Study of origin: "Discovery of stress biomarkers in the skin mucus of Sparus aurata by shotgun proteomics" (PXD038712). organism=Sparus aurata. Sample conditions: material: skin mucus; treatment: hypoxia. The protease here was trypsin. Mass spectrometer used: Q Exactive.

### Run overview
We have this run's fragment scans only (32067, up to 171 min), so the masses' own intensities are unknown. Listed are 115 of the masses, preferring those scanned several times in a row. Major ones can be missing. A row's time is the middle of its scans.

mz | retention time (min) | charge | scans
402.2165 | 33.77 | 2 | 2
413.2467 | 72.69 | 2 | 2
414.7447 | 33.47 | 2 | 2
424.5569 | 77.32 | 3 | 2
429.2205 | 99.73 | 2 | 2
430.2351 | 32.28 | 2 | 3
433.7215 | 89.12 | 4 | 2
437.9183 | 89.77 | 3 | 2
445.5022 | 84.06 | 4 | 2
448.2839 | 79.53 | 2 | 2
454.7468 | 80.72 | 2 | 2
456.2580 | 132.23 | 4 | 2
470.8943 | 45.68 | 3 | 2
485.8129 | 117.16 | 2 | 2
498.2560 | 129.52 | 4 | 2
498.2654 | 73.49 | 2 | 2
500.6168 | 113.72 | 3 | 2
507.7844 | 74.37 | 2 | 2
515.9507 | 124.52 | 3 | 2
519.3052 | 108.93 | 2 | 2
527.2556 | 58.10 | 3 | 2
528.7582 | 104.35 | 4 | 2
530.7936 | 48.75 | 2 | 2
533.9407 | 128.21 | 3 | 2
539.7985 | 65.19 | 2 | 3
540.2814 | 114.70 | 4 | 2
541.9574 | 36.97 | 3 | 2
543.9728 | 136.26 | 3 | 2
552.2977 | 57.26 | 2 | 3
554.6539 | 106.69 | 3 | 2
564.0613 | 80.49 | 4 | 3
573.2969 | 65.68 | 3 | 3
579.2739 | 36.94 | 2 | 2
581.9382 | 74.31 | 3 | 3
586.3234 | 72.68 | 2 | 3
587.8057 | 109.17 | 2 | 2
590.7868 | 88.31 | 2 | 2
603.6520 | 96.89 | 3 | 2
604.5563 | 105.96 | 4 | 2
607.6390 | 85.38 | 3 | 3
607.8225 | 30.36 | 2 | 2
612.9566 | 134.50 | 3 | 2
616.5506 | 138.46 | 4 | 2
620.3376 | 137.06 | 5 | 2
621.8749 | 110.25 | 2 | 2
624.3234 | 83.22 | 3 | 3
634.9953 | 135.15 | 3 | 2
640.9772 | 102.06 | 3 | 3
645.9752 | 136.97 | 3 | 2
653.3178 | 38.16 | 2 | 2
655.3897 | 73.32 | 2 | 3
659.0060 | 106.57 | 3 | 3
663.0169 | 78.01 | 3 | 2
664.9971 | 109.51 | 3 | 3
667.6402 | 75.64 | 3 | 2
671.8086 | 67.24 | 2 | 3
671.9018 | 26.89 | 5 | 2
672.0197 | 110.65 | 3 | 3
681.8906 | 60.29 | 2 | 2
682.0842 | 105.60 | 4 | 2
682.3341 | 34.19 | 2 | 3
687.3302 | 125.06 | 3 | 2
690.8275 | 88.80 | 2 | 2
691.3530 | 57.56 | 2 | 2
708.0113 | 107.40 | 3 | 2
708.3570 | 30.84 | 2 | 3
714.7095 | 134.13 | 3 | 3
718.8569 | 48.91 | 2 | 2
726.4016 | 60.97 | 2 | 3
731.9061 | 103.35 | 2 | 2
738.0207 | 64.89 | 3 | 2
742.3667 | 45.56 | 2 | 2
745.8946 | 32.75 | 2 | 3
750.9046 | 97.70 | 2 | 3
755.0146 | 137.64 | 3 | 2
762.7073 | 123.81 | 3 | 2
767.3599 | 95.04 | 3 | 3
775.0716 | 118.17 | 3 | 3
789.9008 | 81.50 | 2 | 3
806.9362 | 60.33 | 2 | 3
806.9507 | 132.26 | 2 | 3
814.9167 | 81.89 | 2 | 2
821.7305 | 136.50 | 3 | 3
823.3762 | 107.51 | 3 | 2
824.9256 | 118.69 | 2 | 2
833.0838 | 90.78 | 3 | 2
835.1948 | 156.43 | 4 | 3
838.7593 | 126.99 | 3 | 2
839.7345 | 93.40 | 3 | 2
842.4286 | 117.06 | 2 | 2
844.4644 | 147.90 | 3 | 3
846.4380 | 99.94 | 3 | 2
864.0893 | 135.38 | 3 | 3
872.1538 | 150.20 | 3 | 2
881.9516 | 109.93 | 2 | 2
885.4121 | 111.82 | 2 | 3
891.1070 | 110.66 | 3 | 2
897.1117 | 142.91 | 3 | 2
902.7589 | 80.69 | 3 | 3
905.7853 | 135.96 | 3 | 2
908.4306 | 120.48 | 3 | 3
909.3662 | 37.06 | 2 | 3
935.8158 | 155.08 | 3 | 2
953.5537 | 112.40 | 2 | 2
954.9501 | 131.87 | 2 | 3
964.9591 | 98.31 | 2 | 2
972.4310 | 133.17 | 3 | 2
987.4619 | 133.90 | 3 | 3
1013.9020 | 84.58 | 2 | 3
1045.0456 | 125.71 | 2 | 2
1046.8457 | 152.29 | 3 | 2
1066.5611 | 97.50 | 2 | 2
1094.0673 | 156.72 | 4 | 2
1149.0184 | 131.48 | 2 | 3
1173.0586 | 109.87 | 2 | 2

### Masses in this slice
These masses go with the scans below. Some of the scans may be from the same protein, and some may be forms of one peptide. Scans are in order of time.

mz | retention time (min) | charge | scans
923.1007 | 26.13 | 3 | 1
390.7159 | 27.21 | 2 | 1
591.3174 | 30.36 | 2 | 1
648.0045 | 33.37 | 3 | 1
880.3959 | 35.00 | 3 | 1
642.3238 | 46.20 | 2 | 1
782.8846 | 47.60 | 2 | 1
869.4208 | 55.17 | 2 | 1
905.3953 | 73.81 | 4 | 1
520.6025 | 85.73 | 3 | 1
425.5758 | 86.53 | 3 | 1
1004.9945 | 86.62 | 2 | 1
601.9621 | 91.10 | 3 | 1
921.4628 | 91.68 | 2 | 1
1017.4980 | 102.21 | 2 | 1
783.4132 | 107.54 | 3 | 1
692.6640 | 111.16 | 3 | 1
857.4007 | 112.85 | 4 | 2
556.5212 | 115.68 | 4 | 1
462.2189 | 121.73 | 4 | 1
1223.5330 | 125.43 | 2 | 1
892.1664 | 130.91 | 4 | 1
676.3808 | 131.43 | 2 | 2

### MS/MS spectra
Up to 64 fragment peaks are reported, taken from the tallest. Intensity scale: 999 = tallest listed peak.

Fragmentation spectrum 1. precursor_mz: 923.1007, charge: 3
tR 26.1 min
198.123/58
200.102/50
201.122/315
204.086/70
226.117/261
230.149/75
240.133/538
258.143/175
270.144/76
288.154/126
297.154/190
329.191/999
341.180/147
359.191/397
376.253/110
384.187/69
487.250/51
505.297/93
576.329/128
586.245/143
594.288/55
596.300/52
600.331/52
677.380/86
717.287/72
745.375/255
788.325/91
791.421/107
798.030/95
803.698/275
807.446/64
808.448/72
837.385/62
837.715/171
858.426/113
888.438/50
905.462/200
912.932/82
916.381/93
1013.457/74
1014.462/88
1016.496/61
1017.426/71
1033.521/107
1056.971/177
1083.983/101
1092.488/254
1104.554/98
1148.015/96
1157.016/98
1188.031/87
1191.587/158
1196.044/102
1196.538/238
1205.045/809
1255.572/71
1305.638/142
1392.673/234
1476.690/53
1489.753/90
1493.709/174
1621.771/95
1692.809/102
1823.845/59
Annotated peaks:
198.12: PQ-CO internal
200.10: QA internal
201.12: VT internal
226.12: PQ internal
230.15: a3
240.13: b3-H2O
258.14: b3
270.14: SVT-H2O internal
288.15: SVT internal
297.15: PQA internal
341.18: b4-H2O
359.19: b4
376.25: y3
384.19: PQAS internal
505.30: y4
576.33: y5
586.25: PQASSD internal
596.30: y11++
677.38: y6
791.42: y7
837.39: y24+++
837.72: y24+++ isotope
888.44: y8-NH3
905.46: y8
1013.46: y19++
1016.50: y9-NH3
1033.52: y9
1056.97: y20++
1083.98: y21-NH3++
1092.49: y21++
1104.55: y10
1148.02: y22-NH3++
1191.59: y11
1196.04: y23-H2O++
1196.54: y23-NH3++
1205.05: y23++
1255.57: y24++
1305.64: y12
1392.67: y13
1476.69: y14-NH3
1493.71: y14
1621.77: y15
1692.81: y16
1823.85: y17
Proposed sequence: ASVTPQASSDMAQTSNSAQNNTAETKK (99%)

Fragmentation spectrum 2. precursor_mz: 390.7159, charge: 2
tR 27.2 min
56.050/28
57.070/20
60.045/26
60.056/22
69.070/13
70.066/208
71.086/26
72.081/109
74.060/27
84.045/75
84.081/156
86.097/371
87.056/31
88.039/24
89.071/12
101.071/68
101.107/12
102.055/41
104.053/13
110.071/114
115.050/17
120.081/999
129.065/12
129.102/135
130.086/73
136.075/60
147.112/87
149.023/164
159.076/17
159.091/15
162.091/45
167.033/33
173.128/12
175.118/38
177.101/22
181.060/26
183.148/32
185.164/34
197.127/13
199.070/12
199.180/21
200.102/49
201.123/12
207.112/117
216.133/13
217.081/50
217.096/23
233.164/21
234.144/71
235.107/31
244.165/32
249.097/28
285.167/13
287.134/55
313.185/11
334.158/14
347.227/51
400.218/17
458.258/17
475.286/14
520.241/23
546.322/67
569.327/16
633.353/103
Annotated peaks:
60.05: imm S
84.05: imm Q-NH3
84.08: imm K-NH3
86.10: imm L/I
101.07: imm Q
101.11: imm K
120.08: imm F
129.10: y1-H2O
130.09: y1-NH3
147.11: y1
159.08: SA internal
173.13: LS-CO internal
200.10: AQ internal
201.12: LS internal
207.11: a2
216.13: y2-H2O
217.10: b2-H2O
234.14: y2
235.11: b2
287.13: SAQ internal
313.19: AQL internal
347.23: y3
400.22: SAQL internal
458.26: y4-NH3
475.29: y4
546.32: y5
633.35: y6
Proposed sequence: FSAQLSK (99%)

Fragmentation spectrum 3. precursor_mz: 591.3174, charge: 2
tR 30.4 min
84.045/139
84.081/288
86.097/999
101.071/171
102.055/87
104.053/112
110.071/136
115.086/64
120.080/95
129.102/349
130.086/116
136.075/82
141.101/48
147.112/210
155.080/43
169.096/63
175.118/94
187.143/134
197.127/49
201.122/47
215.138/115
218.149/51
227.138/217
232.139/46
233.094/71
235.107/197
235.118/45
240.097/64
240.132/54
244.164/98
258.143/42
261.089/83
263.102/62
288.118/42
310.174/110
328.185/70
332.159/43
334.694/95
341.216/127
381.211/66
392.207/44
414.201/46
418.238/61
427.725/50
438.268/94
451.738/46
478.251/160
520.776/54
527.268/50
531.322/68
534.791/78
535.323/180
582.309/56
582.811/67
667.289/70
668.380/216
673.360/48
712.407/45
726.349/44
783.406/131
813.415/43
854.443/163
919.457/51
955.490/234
Annotated peaks:
84.08: imm K-NH3
86.10: imm L/I
110.07: imm H
129.10: y1-H2O
130.09: y1-NH3
147.11: y1
187.14: IT-CO internal
197.13: IT-H2O internal
215.14: IT internal
227.14: b2
288.12: TAD internal
310.17: b3-H2O
328.19: b3
334.69: y5++
381.21: b4-H2O
392.21: y6++
418.24: y3
427.73: y7++
451.74: b8-H2O++
478.25: y8++
531.32: y4
534.79: y9++
582.31: p-H2O++
582.81: p-H2O++ isotope
668.38: y5
783.41: y6
854.44: y7
955.49: y8
Proposed sequence: (+42.01)-AITADHIRDK (99%)

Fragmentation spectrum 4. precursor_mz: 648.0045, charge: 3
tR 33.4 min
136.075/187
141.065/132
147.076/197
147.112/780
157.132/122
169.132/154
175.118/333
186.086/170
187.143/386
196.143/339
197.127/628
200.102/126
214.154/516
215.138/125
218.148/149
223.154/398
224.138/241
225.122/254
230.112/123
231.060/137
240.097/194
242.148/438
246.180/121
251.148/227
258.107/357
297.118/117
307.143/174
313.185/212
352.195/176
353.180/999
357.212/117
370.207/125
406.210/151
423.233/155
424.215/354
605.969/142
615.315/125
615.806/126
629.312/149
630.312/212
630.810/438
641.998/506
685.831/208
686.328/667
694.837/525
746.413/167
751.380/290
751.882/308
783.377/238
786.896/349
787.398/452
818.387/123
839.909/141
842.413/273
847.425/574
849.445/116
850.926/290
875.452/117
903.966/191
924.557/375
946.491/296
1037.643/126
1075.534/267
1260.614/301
Annotated peaks:
147.11: y1
186.09: QG internal
200.10: QA internal
214.15: a2
224.14: b2-H2O
225.12: b2-NH3
230.11: QE-CO internal
240.10: QE-H2O internal
242.15: b2
246.18: y2
258.11: QE internal
313.19: LQA internal
352.20: b3-H2O
353.18: b3-NH3
357.21: y3-NH3
370.21: b3
423.23: b4-H2O
424.22: b4-NH3
630.81: y11++
642.00: p-H2O+++
685.83: y12-H2O++
686.33: y12-NH3++
694.84: y12++
746.41: y6
751.38: y13++
751.88: y13++ isotope
786.90: y14++
787.40: y14++ isotope
839.91: b15-H2O++
842.41: y15-NH3++
850.93: y15++
875.45: y7
946.49: y8
1075.53: y9
1260.61: y11
Proposed sequence: QLQAIQGQEAETRDQVK (99%)

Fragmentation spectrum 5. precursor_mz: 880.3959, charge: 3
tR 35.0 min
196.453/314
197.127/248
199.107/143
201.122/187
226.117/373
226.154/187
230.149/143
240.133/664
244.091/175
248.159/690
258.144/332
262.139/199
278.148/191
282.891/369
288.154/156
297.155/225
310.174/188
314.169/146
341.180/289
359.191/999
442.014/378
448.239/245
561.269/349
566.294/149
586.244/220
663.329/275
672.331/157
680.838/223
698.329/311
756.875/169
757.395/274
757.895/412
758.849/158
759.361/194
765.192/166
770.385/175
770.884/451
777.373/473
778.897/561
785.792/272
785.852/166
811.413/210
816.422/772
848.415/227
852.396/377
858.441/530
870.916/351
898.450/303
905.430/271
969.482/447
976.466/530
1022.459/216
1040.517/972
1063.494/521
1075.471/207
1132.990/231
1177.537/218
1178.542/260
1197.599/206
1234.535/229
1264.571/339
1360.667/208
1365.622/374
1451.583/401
Compared with scan 1, the neutral mass is about 128.11 Da lighter. The peaks in common include that scan's b3 and b4. Shifted by that mass: that scan's y11 to 1063.49 (y10 here), y12 to 1177.54 (y11 here), y13 to 1264.57 (y12 here), y14 to 1365.62 (y13 here).
Annotated peaks:
230.15: a3
240.13: b3-H2O
248.16: y2
258.14: b3
288.15: SVT internal
297.16: PQA internal
341.18: b4-H2O
359.19: b4
448.24: y4
566.29: b6-H2O
586.24: PQASSD internal
663.33: y6
759.36: y7-H2O
777.37: y7
905.43: y8
976.47: y9
1063.49: y10
1075.47: b11
1177.54: y11
1178.54: y11 isotope
1264.57: y12
1365.62: y13
Proposed sequence: ASVTPQASSDMAQTSNSAQNNTAETK (99%)

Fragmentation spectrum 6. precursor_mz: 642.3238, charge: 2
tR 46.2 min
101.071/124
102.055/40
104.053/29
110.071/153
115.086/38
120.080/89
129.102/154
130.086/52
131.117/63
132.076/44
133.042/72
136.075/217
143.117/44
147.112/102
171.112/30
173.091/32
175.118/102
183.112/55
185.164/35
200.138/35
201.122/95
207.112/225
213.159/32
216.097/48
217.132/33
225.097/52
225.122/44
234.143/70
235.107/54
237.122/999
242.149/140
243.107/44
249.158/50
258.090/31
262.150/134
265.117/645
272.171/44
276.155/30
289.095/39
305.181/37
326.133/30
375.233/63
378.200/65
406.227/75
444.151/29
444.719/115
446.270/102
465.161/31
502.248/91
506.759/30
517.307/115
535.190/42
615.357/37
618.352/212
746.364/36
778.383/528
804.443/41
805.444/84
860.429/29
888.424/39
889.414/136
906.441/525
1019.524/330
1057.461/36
Annotated peaks:
101.07: imm Q
133.04: imm C(cam)
136.08: imm Y
173.09: TA internal
175.12: y1
183.11: IS-H2O internal
201.12: IS internal
237.12: a2
242.15: IQ internal
262.15: y2
265.12: b2
289.10: QC(+57.02) internal
375.23: y3
378.20: b3
444.72: y8-H2O++
446.27: y4
517.31: y5
618.35: y6
778.38: y7
888.42: y8-H2O
889.41: y8-NH3
906.44: y8
1019.52: y9
Proposed sequence: TYIQC(+57.02)TAAISR (99%)

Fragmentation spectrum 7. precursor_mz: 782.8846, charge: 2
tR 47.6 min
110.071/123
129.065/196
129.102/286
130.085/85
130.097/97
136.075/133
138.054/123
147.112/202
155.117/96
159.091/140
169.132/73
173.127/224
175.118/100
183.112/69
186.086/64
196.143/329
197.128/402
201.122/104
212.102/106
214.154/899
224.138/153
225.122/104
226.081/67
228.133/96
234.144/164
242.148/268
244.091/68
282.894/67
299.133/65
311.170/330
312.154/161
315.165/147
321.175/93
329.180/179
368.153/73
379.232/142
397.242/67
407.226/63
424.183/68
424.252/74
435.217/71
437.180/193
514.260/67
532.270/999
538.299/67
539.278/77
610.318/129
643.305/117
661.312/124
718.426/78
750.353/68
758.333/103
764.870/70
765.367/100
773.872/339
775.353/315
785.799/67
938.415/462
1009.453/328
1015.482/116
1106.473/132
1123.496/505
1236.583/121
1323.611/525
Annotated peaks:
129.10: y1-H2O
130.09: y1-NH3
136.08: imm Y
147.11: y1
173.13: IS-CO internal
183.11: IS-H2O internal
186.09: NA internal
201.12: IS internal
212.10: PN internal
214.15: a2
224.14: b2-H2O
225.12: b2-NH3
226.08: NE-H2O internal
228.13: IN internal
234.14: y2
242.15: b2
244.09: NE internal
299.13: PNS internal
311.17: b3-H2O
312.15: b3-NH3
315.17: SIN internal
321.18: y3
329.18: b3
424.25: b4-H2O
435.22: y4
514.26: y5-H2O
532.27: y5
538.30: b5-H2O
539.28: b5-NH3
610.32: b6-NH3
643.31: y6-H2O
661.31: y6
758.33: y7-NH3
773.87: p-H2O++
775.35: y7
938.42: y8
1009.45: y9
1015.48: b9-H2O
1106.47: y10-NH3
1123.50: y10
1236.58: y11
1323.61: y12
Proposed sequence: QISINAYNEPNSSK (99%)

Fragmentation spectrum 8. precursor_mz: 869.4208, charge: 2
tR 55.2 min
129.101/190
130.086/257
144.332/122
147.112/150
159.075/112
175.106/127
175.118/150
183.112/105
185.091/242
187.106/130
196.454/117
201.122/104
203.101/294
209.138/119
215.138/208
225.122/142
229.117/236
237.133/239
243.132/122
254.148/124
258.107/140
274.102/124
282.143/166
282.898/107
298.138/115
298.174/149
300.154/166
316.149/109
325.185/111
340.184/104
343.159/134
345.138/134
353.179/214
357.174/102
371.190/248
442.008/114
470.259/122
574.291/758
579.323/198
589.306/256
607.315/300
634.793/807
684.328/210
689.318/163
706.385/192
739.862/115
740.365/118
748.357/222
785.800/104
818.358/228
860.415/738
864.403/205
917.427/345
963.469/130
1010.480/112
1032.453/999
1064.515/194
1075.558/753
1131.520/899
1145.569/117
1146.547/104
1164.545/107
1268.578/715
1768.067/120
Annotated peaks:
175.12: y1
185.09: SP internal
201.12: VE-CO internal
209.14: VH-CO internal
215.14: a2
225.12: b2-H2O
229.12: VE internal
237.13: VH internal
243.13: b2
282.14: b3-H2O
300.15: b3
353.18: b4-H2O
371.19: b4
470.26: b5
574.29: y5
579.32: a6
589.31: b6-H2O
607.32: b6
634.79: y11++
684.33: y12++
689.32: y6
706.39: b7
748.36: y14++
818.36: y7
860.42: p-H2O++
917.43: y8
1032.45: y9
1131.52: y10
1164.55: b11
1268.58: y11
Proposed sequence: ELGAVHVDVEDTSPNR (99%)

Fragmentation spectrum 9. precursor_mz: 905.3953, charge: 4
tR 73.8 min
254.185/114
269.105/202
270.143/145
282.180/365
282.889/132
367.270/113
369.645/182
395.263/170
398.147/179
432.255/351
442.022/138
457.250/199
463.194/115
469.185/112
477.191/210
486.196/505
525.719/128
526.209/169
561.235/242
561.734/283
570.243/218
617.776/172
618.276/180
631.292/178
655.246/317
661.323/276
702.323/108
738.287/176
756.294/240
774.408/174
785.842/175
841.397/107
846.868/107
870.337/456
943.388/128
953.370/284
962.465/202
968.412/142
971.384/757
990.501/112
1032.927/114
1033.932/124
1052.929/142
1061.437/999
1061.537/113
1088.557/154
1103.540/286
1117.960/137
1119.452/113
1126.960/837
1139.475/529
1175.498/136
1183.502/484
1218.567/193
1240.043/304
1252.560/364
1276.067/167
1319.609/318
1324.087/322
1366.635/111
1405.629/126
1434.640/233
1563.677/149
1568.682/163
Annotated peaks:
269.11: b2
270.14: TPA internal
282.18: PAI internal
369.65: b7-H2O++
395.26: PAII internal
398.15: b3
432.26: y3
469.19: b4
477.19: b9-H2O++
486.20: b9++
525.72: b10-H2O++
526.21: b5
561.24: b11-H2O++
561.73: b11-H2O++ isotope
570.24: b11++
617.78: b12-H2O++
618.28: b12-H2O++ isotope
655.25: b6
661.32: y5
738.29: b7-H2O
756.29: b7
774.41: y6
846.87: y14++
870.34: b8
943.39: a9
953.37: b9-H2O
968.41: y16++
971.38: b9
1032.93: y17++
1052.93: y18-NH3++
1061.44: y18++
1103.54: y9
1117.96: y19-H2O++
1126.96: y19++
1139.48: b11
1183.50: y20++
1218.57: y10
1240.04: y21++
1252.56: b12
1319.61: y11
1324.09: y23++
1434.64: y12
1563.68: y13
Proposed sequence: HMEAGETNTPAIIMGEENEEDTDNSQLNDREK via the M+1 peak (99%)

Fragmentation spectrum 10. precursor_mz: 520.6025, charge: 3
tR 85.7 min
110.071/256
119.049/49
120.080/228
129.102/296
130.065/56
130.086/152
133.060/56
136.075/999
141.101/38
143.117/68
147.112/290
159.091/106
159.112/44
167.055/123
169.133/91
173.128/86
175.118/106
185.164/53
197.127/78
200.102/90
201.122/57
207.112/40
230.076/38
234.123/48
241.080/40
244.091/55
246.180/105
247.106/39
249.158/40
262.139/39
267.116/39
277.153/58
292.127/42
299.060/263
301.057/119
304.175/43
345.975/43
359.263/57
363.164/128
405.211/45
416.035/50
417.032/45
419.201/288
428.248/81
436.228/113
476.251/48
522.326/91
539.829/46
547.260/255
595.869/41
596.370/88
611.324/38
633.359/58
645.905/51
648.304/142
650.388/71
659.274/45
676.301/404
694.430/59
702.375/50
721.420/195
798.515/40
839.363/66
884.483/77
Annotated peaks:
120.08: imm F
129.10: y1-H2O
130.09: y1-NH3
136.08: imm Y
147.11: y1
200.10: AQ internal
244.09: DQ internal
246.18: y2
249.16: YL-CO internal
277.15: YL internal
292.13: QY internal
304.18: b2
359.26: y3
363.16: YAQ internal
405.21: QYL internal
419.20: b3
476.25: AQYL internal
522.33: y4
547.26: b4
633.36: y5-NH3
648.30: a5
650.39: y5
659.27: b5-NH3
676.30: b5
721.42: y6
839.36: b6
884.48: y7
Proposed sequence: RFDQEYAQYLVK (99%)

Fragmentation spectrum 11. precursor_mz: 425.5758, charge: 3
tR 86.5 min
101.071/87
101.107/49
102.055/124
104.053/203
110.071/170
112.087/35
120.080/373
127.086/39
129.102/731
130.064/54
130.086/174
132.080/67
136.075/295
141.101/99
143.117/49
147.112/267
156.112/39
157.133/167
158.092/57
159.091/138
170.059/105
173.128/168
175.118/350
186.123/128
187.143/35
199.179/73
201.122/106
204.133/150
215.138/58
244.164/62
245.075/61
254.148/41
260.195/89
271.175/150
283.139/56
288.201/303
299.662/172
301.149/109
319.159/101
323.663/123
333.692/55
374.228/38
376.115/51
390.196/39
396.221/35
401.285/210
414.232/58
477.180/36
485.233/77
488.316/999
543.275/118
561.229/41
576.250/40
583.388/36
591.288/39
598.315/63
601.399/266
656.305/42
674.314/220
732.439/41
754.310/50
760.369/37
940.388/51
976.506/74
Annotated peaks:
101.11: imm K
102.06: imm E
104.05: imm M
112.09: imm R-NH3
141.10: b3-H2O++
143.12: a2
158.09: y1-NH3
175.12: y1
271.18: y2-NH3
288.20: y2
301.15: GKD internal
376.12: DEM internal
396.22: b4-H2O
401.29: y3
414.23: b4
488.32: y4
543.28: b5
583.39: y5-H2O
601.40: y5
656.31: b6-H2O
674.31: b6
732.44: y6
976.51: y8
Proposed sequence: LGKDEMLSIIR (99%)

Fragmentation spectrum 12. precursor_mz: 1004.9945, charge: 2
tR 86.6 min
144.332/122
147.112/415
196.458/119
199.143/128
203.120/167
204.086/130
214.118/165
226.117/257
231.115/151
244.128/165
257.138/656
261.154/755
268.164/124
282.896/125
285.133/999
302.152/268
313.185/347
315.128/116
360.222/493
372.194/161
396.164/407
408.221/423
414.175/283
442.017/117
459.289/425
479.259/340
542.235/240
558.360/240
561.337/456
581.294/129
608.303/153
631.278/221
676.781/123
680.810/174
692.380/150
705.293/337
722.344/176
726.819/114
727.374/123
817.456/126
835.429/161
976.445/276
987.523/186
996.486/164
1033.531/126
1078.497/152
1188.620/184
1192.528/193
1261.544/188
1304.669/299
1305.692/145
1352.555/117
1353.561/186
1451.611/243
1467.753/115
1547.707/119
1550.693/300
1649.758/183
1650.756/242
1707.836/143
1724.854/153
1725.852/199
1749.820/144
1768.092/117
Annotated peaks:
147.11: y1
199.14: VV internal
214.12: VN internal
244.13: y2-NH3
257.14: a2
261.15: y2
285.13: b2
313.19: VVN internal
360.22: y3
396.16: b3-H2O
414.18: b3
459.29: y4
542.24: b4
558.36: y5
676.78: b11++
705.29: b5
817.46: y7
976.45: b8
996.49: p-NH3++
1033.53: y9
1192.53: b10
1304.67: y12
1352.56: b11
1353.56: b11 isotope
1451.61: b12
1467.75: y13
1550.69: b13
1649.76: b14
1650.76: b14 isotope
1707.84: y15-NH3
1724.85: y15
1725.85: y15 isotope
Proposed sequence: HFEQYGTLTDC(+57.02)VVVVNK (99%)

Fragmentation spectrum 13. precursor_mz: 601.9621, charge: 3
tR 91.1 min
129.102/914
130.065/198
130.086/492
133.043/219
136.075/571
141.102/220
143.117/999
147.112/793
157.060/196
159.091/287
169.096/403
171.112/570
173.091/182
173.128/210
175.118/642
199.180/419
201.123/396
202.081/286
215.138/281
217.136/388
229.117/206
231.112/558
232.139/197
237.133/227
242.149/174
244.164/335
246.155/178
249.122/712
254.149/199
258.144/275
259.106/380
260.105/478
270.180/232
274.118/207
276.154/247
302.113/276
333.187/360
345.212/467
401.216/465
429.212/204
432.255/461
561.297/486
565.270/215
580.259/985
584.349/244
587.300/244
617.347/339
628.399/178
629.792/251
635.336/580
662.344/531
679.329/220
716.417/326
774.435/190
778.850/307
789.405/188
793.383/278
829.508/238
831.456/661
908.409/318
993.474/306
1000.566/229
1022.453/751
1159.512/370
Annotated peaks:
175.12: y1
232.14: y2
249.12: a2
258.14: VTG internal
259.11: b2-H2O
270.18: GIV internal
333.19: y3
429.21: b4-H2O
432.26: y4
561.30: y5
580.26: y10++
629.79: y11++
662.34: y6
679.33: y12++
793.38: y7
908.41: y8
993.47: b9-H2O
1022.45: y9
1159.51: y10
Proposed sequence: EFGIVVHNDMTEVTGR (99%)

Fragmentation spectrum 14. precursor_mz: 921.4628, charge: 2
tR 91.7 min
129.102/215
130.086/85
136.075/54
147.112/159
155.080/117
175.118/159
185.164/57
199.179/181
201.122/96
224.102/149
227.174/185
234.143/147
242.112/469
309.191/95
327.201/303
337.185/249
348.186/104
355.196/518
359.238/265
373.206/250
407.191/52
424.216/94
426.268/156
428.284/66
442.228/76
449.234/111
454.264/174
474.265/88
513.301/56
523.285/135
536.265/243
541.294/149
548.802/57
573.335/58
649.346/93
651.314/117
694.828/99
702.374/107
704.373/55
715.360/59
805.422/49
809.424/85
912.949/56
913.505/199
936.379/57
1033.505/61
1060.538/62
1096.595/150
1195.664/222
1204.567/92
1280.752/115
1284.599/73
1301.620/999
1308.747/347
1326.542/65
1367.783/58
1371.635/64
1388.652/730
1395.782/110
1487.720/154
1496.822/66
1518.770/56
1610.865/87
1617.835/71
Annotated peaks:
155.08: b2
175.12: y1
201.12: SL internal
224.10: b3-H2O
242.11: b3
327.20: a4
337.19: b4-H2O
355.20: b4
359.24: y3
426.27: a5
454.26: b5
474.27: y4
513.30: a6
523.29: b6-H2O
541.29: b6
573.34: y5
651.31: y12++
694.83: y13++
704.37: y6
805.42: y7
912.95: p-NH3++
1033.51: y9
1204.57: y11
1284.60: y12-NH3
1301.62: y12
1371.64: y13-NH3
1388.65: y13
1487.72: y14
Proposed sequence: PGSLVSPGNNNTMVDALR (99%)

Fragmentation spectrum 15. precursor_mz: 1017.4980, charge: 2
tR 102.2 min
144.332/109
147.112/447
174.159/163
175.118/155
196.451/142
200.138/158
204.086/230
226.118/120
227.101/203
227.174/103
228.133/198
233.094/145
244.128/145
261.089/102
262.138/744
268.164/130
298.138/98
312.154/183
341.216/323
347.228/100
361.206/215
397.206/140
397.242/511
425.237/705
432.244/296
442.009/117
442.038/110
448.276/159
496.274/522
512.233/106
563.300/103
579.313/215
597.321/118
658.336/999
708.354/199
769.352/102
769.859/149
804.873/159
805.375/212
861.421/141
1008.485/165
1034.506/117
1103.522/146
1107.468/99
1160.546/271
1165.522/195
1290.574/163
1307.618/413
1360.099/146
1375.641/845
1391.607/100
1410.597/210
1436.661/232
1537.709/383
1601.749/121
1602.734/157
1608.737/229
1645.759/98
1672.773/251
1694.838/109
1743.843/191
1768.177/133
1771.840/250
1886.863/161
Annotated peaks: no ion series assigned
Proposed sequence: no peptide assigned

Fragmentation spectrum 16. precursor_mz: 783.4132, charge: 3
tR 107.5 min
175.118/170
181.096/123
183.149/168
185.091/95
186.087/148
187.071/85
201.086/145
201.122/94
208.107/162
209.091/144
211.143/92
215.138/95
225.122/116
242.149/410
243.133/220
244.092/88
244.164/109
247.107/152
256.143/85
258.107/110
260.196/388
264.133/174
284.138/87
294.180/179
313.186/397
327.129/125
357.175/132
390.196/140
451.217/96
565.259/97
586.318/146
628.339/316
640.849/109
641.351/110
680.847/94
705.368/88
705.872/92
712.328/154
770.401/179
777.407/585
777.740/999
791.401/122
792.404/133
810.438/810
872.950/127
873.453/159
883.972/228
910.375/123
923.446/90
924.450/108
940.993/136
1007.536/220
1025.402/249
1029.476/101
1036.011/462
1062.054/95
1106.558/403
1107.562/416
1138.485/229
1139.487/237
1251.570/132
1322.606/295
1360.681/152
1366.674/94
Annotated peaks:
183.15: PL-CO internal
185.09: PS internal
208.11: b2-H2O
209.09: b2-NH3
211.14: PL internal
215.14: LE-CO internal
225.12: LE-H2O internal
243.13: LE internal
244.09: EN internal
260.20: y2
327.13: PND internal
357.18: LEN internal
451.22: b4-NH3
565.26: b5-NH3
586.32: y5
640.85: y12++
641.35: y12++ isotope
705.37: y13++
705.87: y13++ isotope
712.33: b6-NH3
770.40: y7
777.41: p-H2O+++
777.74: p-NH3+++
810.44: y15++
872.95: b16-H2O++
873.45: b16-H2O++ isotope
883.97: y16++
940.99: y17++
1036.01: b19-H2O++
1062.05: y19++
Proposed sequence: QPLENFPIESGRPLPSPNDLK (90%)

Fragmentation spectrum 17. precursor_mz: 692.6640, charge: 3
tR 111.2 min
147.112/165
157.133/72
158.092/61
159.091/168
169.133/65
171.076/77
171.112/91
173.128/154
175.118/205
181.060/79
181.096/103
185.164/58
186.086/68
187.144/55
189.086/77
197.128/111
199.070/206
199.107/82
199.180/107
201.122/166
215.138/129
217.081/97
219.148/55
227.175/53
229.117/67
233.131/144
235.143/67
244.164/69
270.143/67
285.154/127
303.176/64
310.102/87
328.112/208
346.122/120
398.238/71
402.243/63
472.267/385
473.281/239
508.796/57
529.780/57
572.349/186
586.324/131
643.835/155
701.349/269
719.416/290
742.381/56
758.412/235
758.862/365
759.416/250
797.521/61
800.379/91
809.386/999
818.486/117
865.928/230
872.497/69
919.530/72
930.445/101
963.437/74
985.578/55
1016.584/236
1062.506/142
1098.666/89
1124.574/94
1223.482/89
Annotated peaks:
158.09: y1-NH3
175.12: y1
181.10: y3++
187.14: IT-CO internal
189.09: a2
197.13: IT-H2O internal
199.07: b2-H2O
199.18: IL-CO internal
201.12: DI-CO internal
215.14: IT internal
217.08: b2
227.18: IL internal
229.12: DI internal
328.11: b3-H2O
346.12: b3
472.27: y8++
529.78: y9++
586.32: y10++
643.84: y11++
701.35: y12++
742.38: y6-NH3
758.86: y13++
800.38: y14-H2O++
809.39: y14++
865.93: y15++
872.50: y7
930.45: y16++
Proposed sequence: ESEITDDDIDAILERGER (99%)
Further peaks fit a co-eluting peptide: IKAEYEGDGVPTVFVAVAGR/3 at m/z 693.37, with y3 303.18, y4 402.24, y5 473.28, y6 572.35, y7 719.42, y8 818.49, y9 919.53, b9 963.44, y10 1016.58, b10 1062.51

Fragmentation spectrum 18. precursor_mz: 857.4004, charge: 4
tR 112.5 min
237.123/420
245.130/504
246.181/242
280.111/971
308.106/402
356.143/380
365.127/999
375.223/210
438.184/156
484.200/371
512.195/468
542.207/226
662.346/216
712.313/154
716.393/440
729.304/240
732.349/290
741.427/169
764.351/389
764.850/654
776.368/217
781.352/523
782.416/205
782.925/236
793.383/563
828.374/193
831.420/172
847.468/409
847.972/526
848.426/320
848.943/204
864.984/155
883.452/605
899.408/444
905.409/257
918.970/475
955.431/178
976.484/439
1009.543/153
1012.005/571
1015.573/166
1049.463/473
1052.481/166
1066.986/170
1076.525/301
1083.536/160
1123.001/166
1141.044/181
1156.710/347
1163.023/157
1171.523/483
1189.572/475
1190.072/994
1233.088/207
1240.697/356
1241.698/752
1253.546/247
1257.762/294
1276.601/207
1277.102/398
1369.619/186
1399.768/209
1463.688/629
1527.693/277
Annotated peaks:
246.18: y2
280.11: a2
308.11: b2
356.14: PEE internal
365.13: b3
375.22: y3
484.20: a4
512.20: b4
542.21: PEEAD internal
712.31: b6
716.39: y7
782.42: y15++
782.93: y15++ isotope
793.38: y23+++
831.42: y8
883.45: y17++
918.97: y18++
976.48: y19++
1012.01: y20++
1076.53: y21++
1141.04: y22++
1189.57: y23++
1190.07: y23++ isotope
1233.09: y24++
1276.60: y25++
1277.10: y25++ isotope
Proposed sequence: C(+57.02)FGFVTYSSPEEADAAMAARPHTVDGNAVEVK (99%)
Further peaks fit a co-eluting peptide: VMPFSTAC(+57.02)NTPLSNFESHQNYK/3 at m/z 858.06, with y6 776.37, y7 905.41, y8 1052.48, y10 1253.55, y12 1463.69

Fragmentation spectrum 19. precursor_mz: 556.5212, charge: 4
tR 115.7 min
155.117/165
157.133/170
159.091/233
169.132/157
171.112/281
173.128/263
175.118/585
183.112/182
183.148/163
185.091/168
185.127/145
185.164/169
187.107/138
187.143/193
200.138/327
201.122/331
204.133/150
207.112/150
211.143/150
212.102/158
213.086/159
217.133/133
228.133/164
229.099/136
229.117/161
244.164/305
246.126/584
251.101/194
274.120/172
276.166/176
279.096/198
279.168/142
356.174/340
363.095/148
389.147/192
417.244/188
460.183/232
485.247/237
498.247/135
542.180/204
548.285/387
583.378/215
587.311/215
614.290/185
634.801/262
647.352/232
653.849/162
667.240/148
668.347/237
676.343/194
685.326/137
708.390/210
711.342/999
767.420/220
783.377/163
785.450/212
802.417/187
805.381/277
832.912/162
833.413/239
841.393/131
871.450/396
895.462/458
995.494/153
Annotated peaks:
175.12: y1
246.13: a2
274.12: b2
356.17: y5++
389.15: b3
460.18: b4
485.25: y3
614.29: y4
634.80: b11++
711.34: y5
783.38: y12++
832.91: y13++
833.41: y13++ isotope
Proposed sequence: C(+57.02)LDAVVSTRHEMLPEFYR (99%)

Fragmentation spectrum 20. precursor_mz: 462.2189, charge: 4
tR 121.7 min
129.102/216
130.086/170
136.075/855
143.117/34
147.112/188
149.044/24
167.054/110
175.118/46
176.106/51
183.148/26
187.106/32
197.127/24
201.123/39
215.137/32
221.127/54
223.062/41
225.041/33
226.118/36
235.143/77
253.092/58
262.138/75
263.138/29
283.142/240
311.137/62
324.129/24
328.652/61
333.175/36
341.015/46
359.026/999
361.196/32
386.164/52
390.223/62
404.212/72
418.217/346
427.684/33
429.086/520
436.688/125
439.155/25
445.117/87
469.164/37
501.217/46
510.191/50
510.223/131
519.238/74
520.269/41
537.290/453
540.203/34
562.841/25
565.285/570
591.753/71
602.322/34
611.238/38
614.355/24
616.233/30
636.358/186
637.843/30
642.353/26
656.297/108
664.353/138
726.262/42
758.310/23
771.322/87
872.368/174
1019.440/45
Annotated peaks:
129.10: y1-H2O
130.09: y1-NH3
136.08: imm Y
147.11: y1
235.14: VY-CO internal
253.09: DH internal
262.14: y2
263.14: VY internal
283.14: b5++
311.14: YF internal
324.13: HDA internal
328.65: y6++
333.18: y3
361.20: b3
386.16: y7++
390.22: a4
404.21: y4
418.22: b4
427.68: y8-H2O++
436.69: y8++
439.16: DHDA internal
469.16: TDHD internal
501.22: y9-H2O++
510.22: y9++
519.24: y5
537.29: a5
565.29: b5
591.75: y10++
636.36: a6
656.30: y6
664.35: b6
771.32: y7
872.37: y8
1019.44: y9
Proposed sequence: RGFGFVYFTDHDAADK (99%)

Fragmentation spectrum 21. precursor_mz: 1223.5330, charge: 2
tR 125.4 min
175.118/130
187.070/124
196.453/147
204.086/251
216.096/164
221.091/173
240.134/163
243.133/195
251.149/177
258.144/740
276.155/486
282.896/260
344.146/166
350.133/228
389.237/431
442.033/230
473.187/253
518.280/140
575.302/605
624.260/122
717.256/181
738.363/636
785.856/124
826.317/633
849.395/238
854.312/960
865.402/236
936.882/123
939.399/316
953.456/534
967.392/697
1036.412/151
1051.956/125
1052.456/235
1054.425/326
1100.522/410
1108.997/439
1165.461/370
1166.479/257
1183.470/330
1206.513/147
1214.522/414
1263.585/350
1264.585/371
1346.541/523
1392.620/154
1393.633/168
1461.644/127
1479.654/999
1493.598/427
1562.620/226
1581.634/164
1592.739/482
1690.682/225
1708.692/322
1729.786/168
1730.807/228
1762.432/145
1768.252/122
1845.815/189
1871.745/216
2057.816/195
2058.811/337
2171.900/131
Annotated peaks:
187.07: GE internal
216.10: SQ internal
221.09: YG internal
243.13: IE internal
251.15: HL internal
258.14: y2-H2O
276.16: y2
344.15: b3
350.13: YGE internal
389.24: y3
473.19: b4
518.28: y4
575.30: y5
717.26: b6
738.36: y6
826.32: a7
849.40: y7-NH3
854.31: b7
865.40: y14++
939.40: a8
953.46: y8
967.39: b8
1036.41: b9-H2O
1051.96: y17++
1052.46: y17++ isotope
1054.43: b9
1100.52: y9
1165.46: b10-H2O
1183.47: b10
1214.52: p-H2O++
1263.59: y10
1264.59: y10 isotope
1346.54: b11
1392.62: y11
1393.63: y11 isotope
1461.64: y12-H2O
1479.65: y12
1493.60: b12
1562.62: b13-H2O
1592.74: y13
1690.68: b14-H2O
1708.69: b14
1729.79: y14
1871.75: b15
2057.82: b17
2058.81: b17 isotope
Proposed sequence: DDIEEDHLSEYFSQYGEIEK (99%)

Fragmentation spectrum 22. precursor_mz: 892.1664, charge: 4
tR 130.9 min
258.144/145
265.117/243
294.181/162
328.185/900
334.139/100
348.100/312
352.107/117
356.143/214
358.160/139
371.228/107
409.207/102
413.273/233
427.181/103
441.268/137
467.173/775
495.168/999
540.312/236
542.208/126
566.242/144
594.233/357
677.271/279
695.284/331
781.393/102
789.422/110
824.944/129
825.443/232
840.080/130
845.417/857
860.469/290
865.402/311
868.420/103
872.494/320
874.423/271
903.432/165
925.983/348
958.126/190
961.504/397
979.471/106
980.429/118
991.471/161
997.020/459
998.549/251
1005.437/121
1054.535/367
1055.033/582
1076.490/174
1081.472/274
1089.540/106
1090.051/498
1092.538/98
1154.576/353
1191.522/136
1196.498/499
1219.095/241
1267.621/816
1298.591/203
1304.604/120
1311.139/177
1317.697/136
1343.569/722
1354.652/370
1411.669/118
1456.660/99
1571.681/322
Annotated peaks:
265.12: TY internal
328.19: VEV internal
348.10: b3
356.14: PEE internal
427.18: PEEA internal
467.17: a4
495.17: b4
542.21: PEEAD internal
566.24: a5
594.23: b5
677.27: b6-H2O
695.28: b6
789.42: y14++
824.94: y15++
825.44: y15++ isotope
845.42: y24+++
860.47: y16++
872.49: y8
874.42: y25+++
903.43: y26+++
925.98: y17++
961.50: y18++
991.47: y28+++
997.02: y19++
1054.54: y20++
1055.03: y20++ isotope
1090.05: y21++
1092.54: y31+++
1154.58: y22++
1219.10: y23++
1267.62: y24++
1311.14: y25++
1354.65: y26++
Proposed sequence: C(+39.99)FGFVTYSSPEEADAAMAARPHTVDGNAVEVKR (70%)

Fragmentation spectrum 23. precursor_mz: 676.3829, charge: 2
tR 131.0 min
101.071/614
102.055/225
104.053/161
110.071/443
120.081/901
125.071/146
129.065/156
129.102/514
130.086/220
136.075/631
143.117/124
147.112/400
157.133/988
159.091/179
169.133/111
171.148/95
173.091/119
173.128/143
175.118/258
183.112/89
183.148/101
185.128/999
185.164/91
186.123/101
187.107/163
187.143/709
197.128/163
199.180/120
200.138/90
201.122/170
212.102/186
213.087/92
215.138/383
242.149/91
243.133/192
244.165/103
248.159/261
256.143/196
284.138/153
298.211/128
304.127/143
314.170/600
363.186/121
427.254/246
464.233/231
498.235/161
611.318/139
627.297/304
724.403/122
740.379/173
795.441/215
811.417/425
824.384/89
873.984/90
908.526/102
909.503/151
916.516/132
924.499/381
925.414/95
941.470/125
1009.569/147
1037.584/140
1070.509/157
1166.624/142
Annotated peaks:
101.07: imm Q
104.05: imm M
129.10: y1-H2O
130.09: y1-NH3
136.08: imm Y
147.11: y1
187.14: a2
197.13: b2-H2O
215.14: b2
298.21: IAL internal
498.24: y4
611.32: y5
724.40: y6
795.44: y7
908.53: y8
1009.57: y9
Proposed sequence: TLQTIALLGYMK (90%)
Further peaks fit a co-eluting peptide: ALEILALYTDTK/2 at m/z 675.88, with b2 185.13, y2 248.16, b3 314.17, y3 363.19, b4 427.25, y4 464.23, y5 627.30, y6 740.38, y7 811.42, y8 924.50, y9 1037.58, y10 1166.62

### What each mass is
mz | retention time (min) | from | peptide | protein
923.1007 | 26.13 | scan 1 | ASVTPQASSDMAQTSNSAQNNTAETKK | PLCB4
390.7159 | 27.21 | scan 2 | FSAQLSK | mydgf
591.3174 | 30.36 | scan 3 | (+42.01)-AITADHIRDK | BOLA2B
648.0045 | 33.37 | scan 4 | QLQAIQGQEAETRDQVK | RABEP1
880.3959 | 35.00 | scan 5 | ASVTPQASSDMAQTSNSAQNNTAETK | PLCB4
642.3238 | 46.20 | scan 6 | TYIQC(+57.02)TAAISR | CAND1
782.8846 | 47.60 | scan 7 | QISINAYNEPNSSK | SMARCA1
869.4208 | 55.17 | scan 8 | ELGAVHVDVEDTSPNR | BOLA2B
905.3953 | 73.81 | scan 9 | HMEAGETNTPAIIMGEENEEDTDNSQLNDREK via the M+1 peak | PLCB4
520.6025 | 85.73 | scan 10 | RFDQEYAQYLVK | STAMBP
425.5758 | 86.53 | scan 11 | LGKDEMLSIIR | SMARCA1
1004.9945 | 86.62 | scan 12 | HFEQYGTLTDC(+57.02)VVVVNK | HNRNPA0
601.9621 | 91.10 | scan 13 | EFGIVVHNDMTEVTGR | EIF2C4
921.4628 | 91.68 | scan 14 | PGSLVSPGNNNTMVDALR | STAMBP
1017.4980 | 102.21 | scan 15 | unassigned | -
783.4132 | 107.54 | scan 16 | QPLENFPIESGRPLPSPNDLK | PLCB4
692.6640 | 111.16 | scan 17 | ESEITDDDIDAILERGER | SMARCA1
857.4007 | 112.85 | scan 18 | C(+57.02)FGFVTYSSPEEADAAMAARPHTVDGNAVEVK | HNRNPA0
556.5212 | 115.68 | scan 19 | C(+57.02)LDAVVSTRHEMLPEFYR | CAND1
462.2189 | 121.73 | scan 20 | RGFGFVYFTDHDAADK | HNRNPA0
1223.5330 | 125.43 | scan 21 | DDIEEDHLSEYFSQYGEIEK | HNRNPA0
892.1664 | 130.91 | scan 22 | C(+39.99)FGFVTYSSPEEADAAMAARPHTVDGNAVEVKR (uncertain) | HNRNPA0, if the peptide is right
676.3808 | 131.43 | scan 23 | TLQTIALLGYMK | SMARCA1

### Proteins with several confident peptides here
- Scans 1, 5, 9 and 16: 4 peptides of 1-phosphatidylinositol 4,5-bisphosphate phosphodiesterase (PLCB4, A0A671TWL8). These scans cover residues 435-455, 480-511 and 939-965 of its 1277 residues.
- Scans 3 and 8: 2 peptides of BolA family member 2B (BOLA2B, A0A671URR6). These scans cover residues 2-11 and 15-30 of its 86 residues.
- Scans 6 and 19: 2 peptides of Cullin-associated and neddylation-dissociated 1 (CAND1, A0A671W972). These scans cover residues 245-255 and 368-385 of its 1246 residues.
- Scans 7, 11, 17 and 23: 4 peptides of SNF2 related chromatin remodeling ATPase 5 (SMARCA1, A0A671UXN3). These scans cover residues 194-205, 521-534, 627-637 and 648-665 of its 1040 residues.
- Scans 10 and 14: 2 peptides of STAM binding protein b (STAMBP, A0A671U357). These scans cover residues 113-124 and 249-266 of its 443 residues.
- Scans 12, 18, 20 and 21: 4 peptides of Heterogeneous nuclear ribonucleoprotein A0 (HNRNPA0, A0A671YDI5). These scans cover residues 25-41, 48-79, 106-125 and 138-153 of its 194 residues. Scan 22 may belong here too.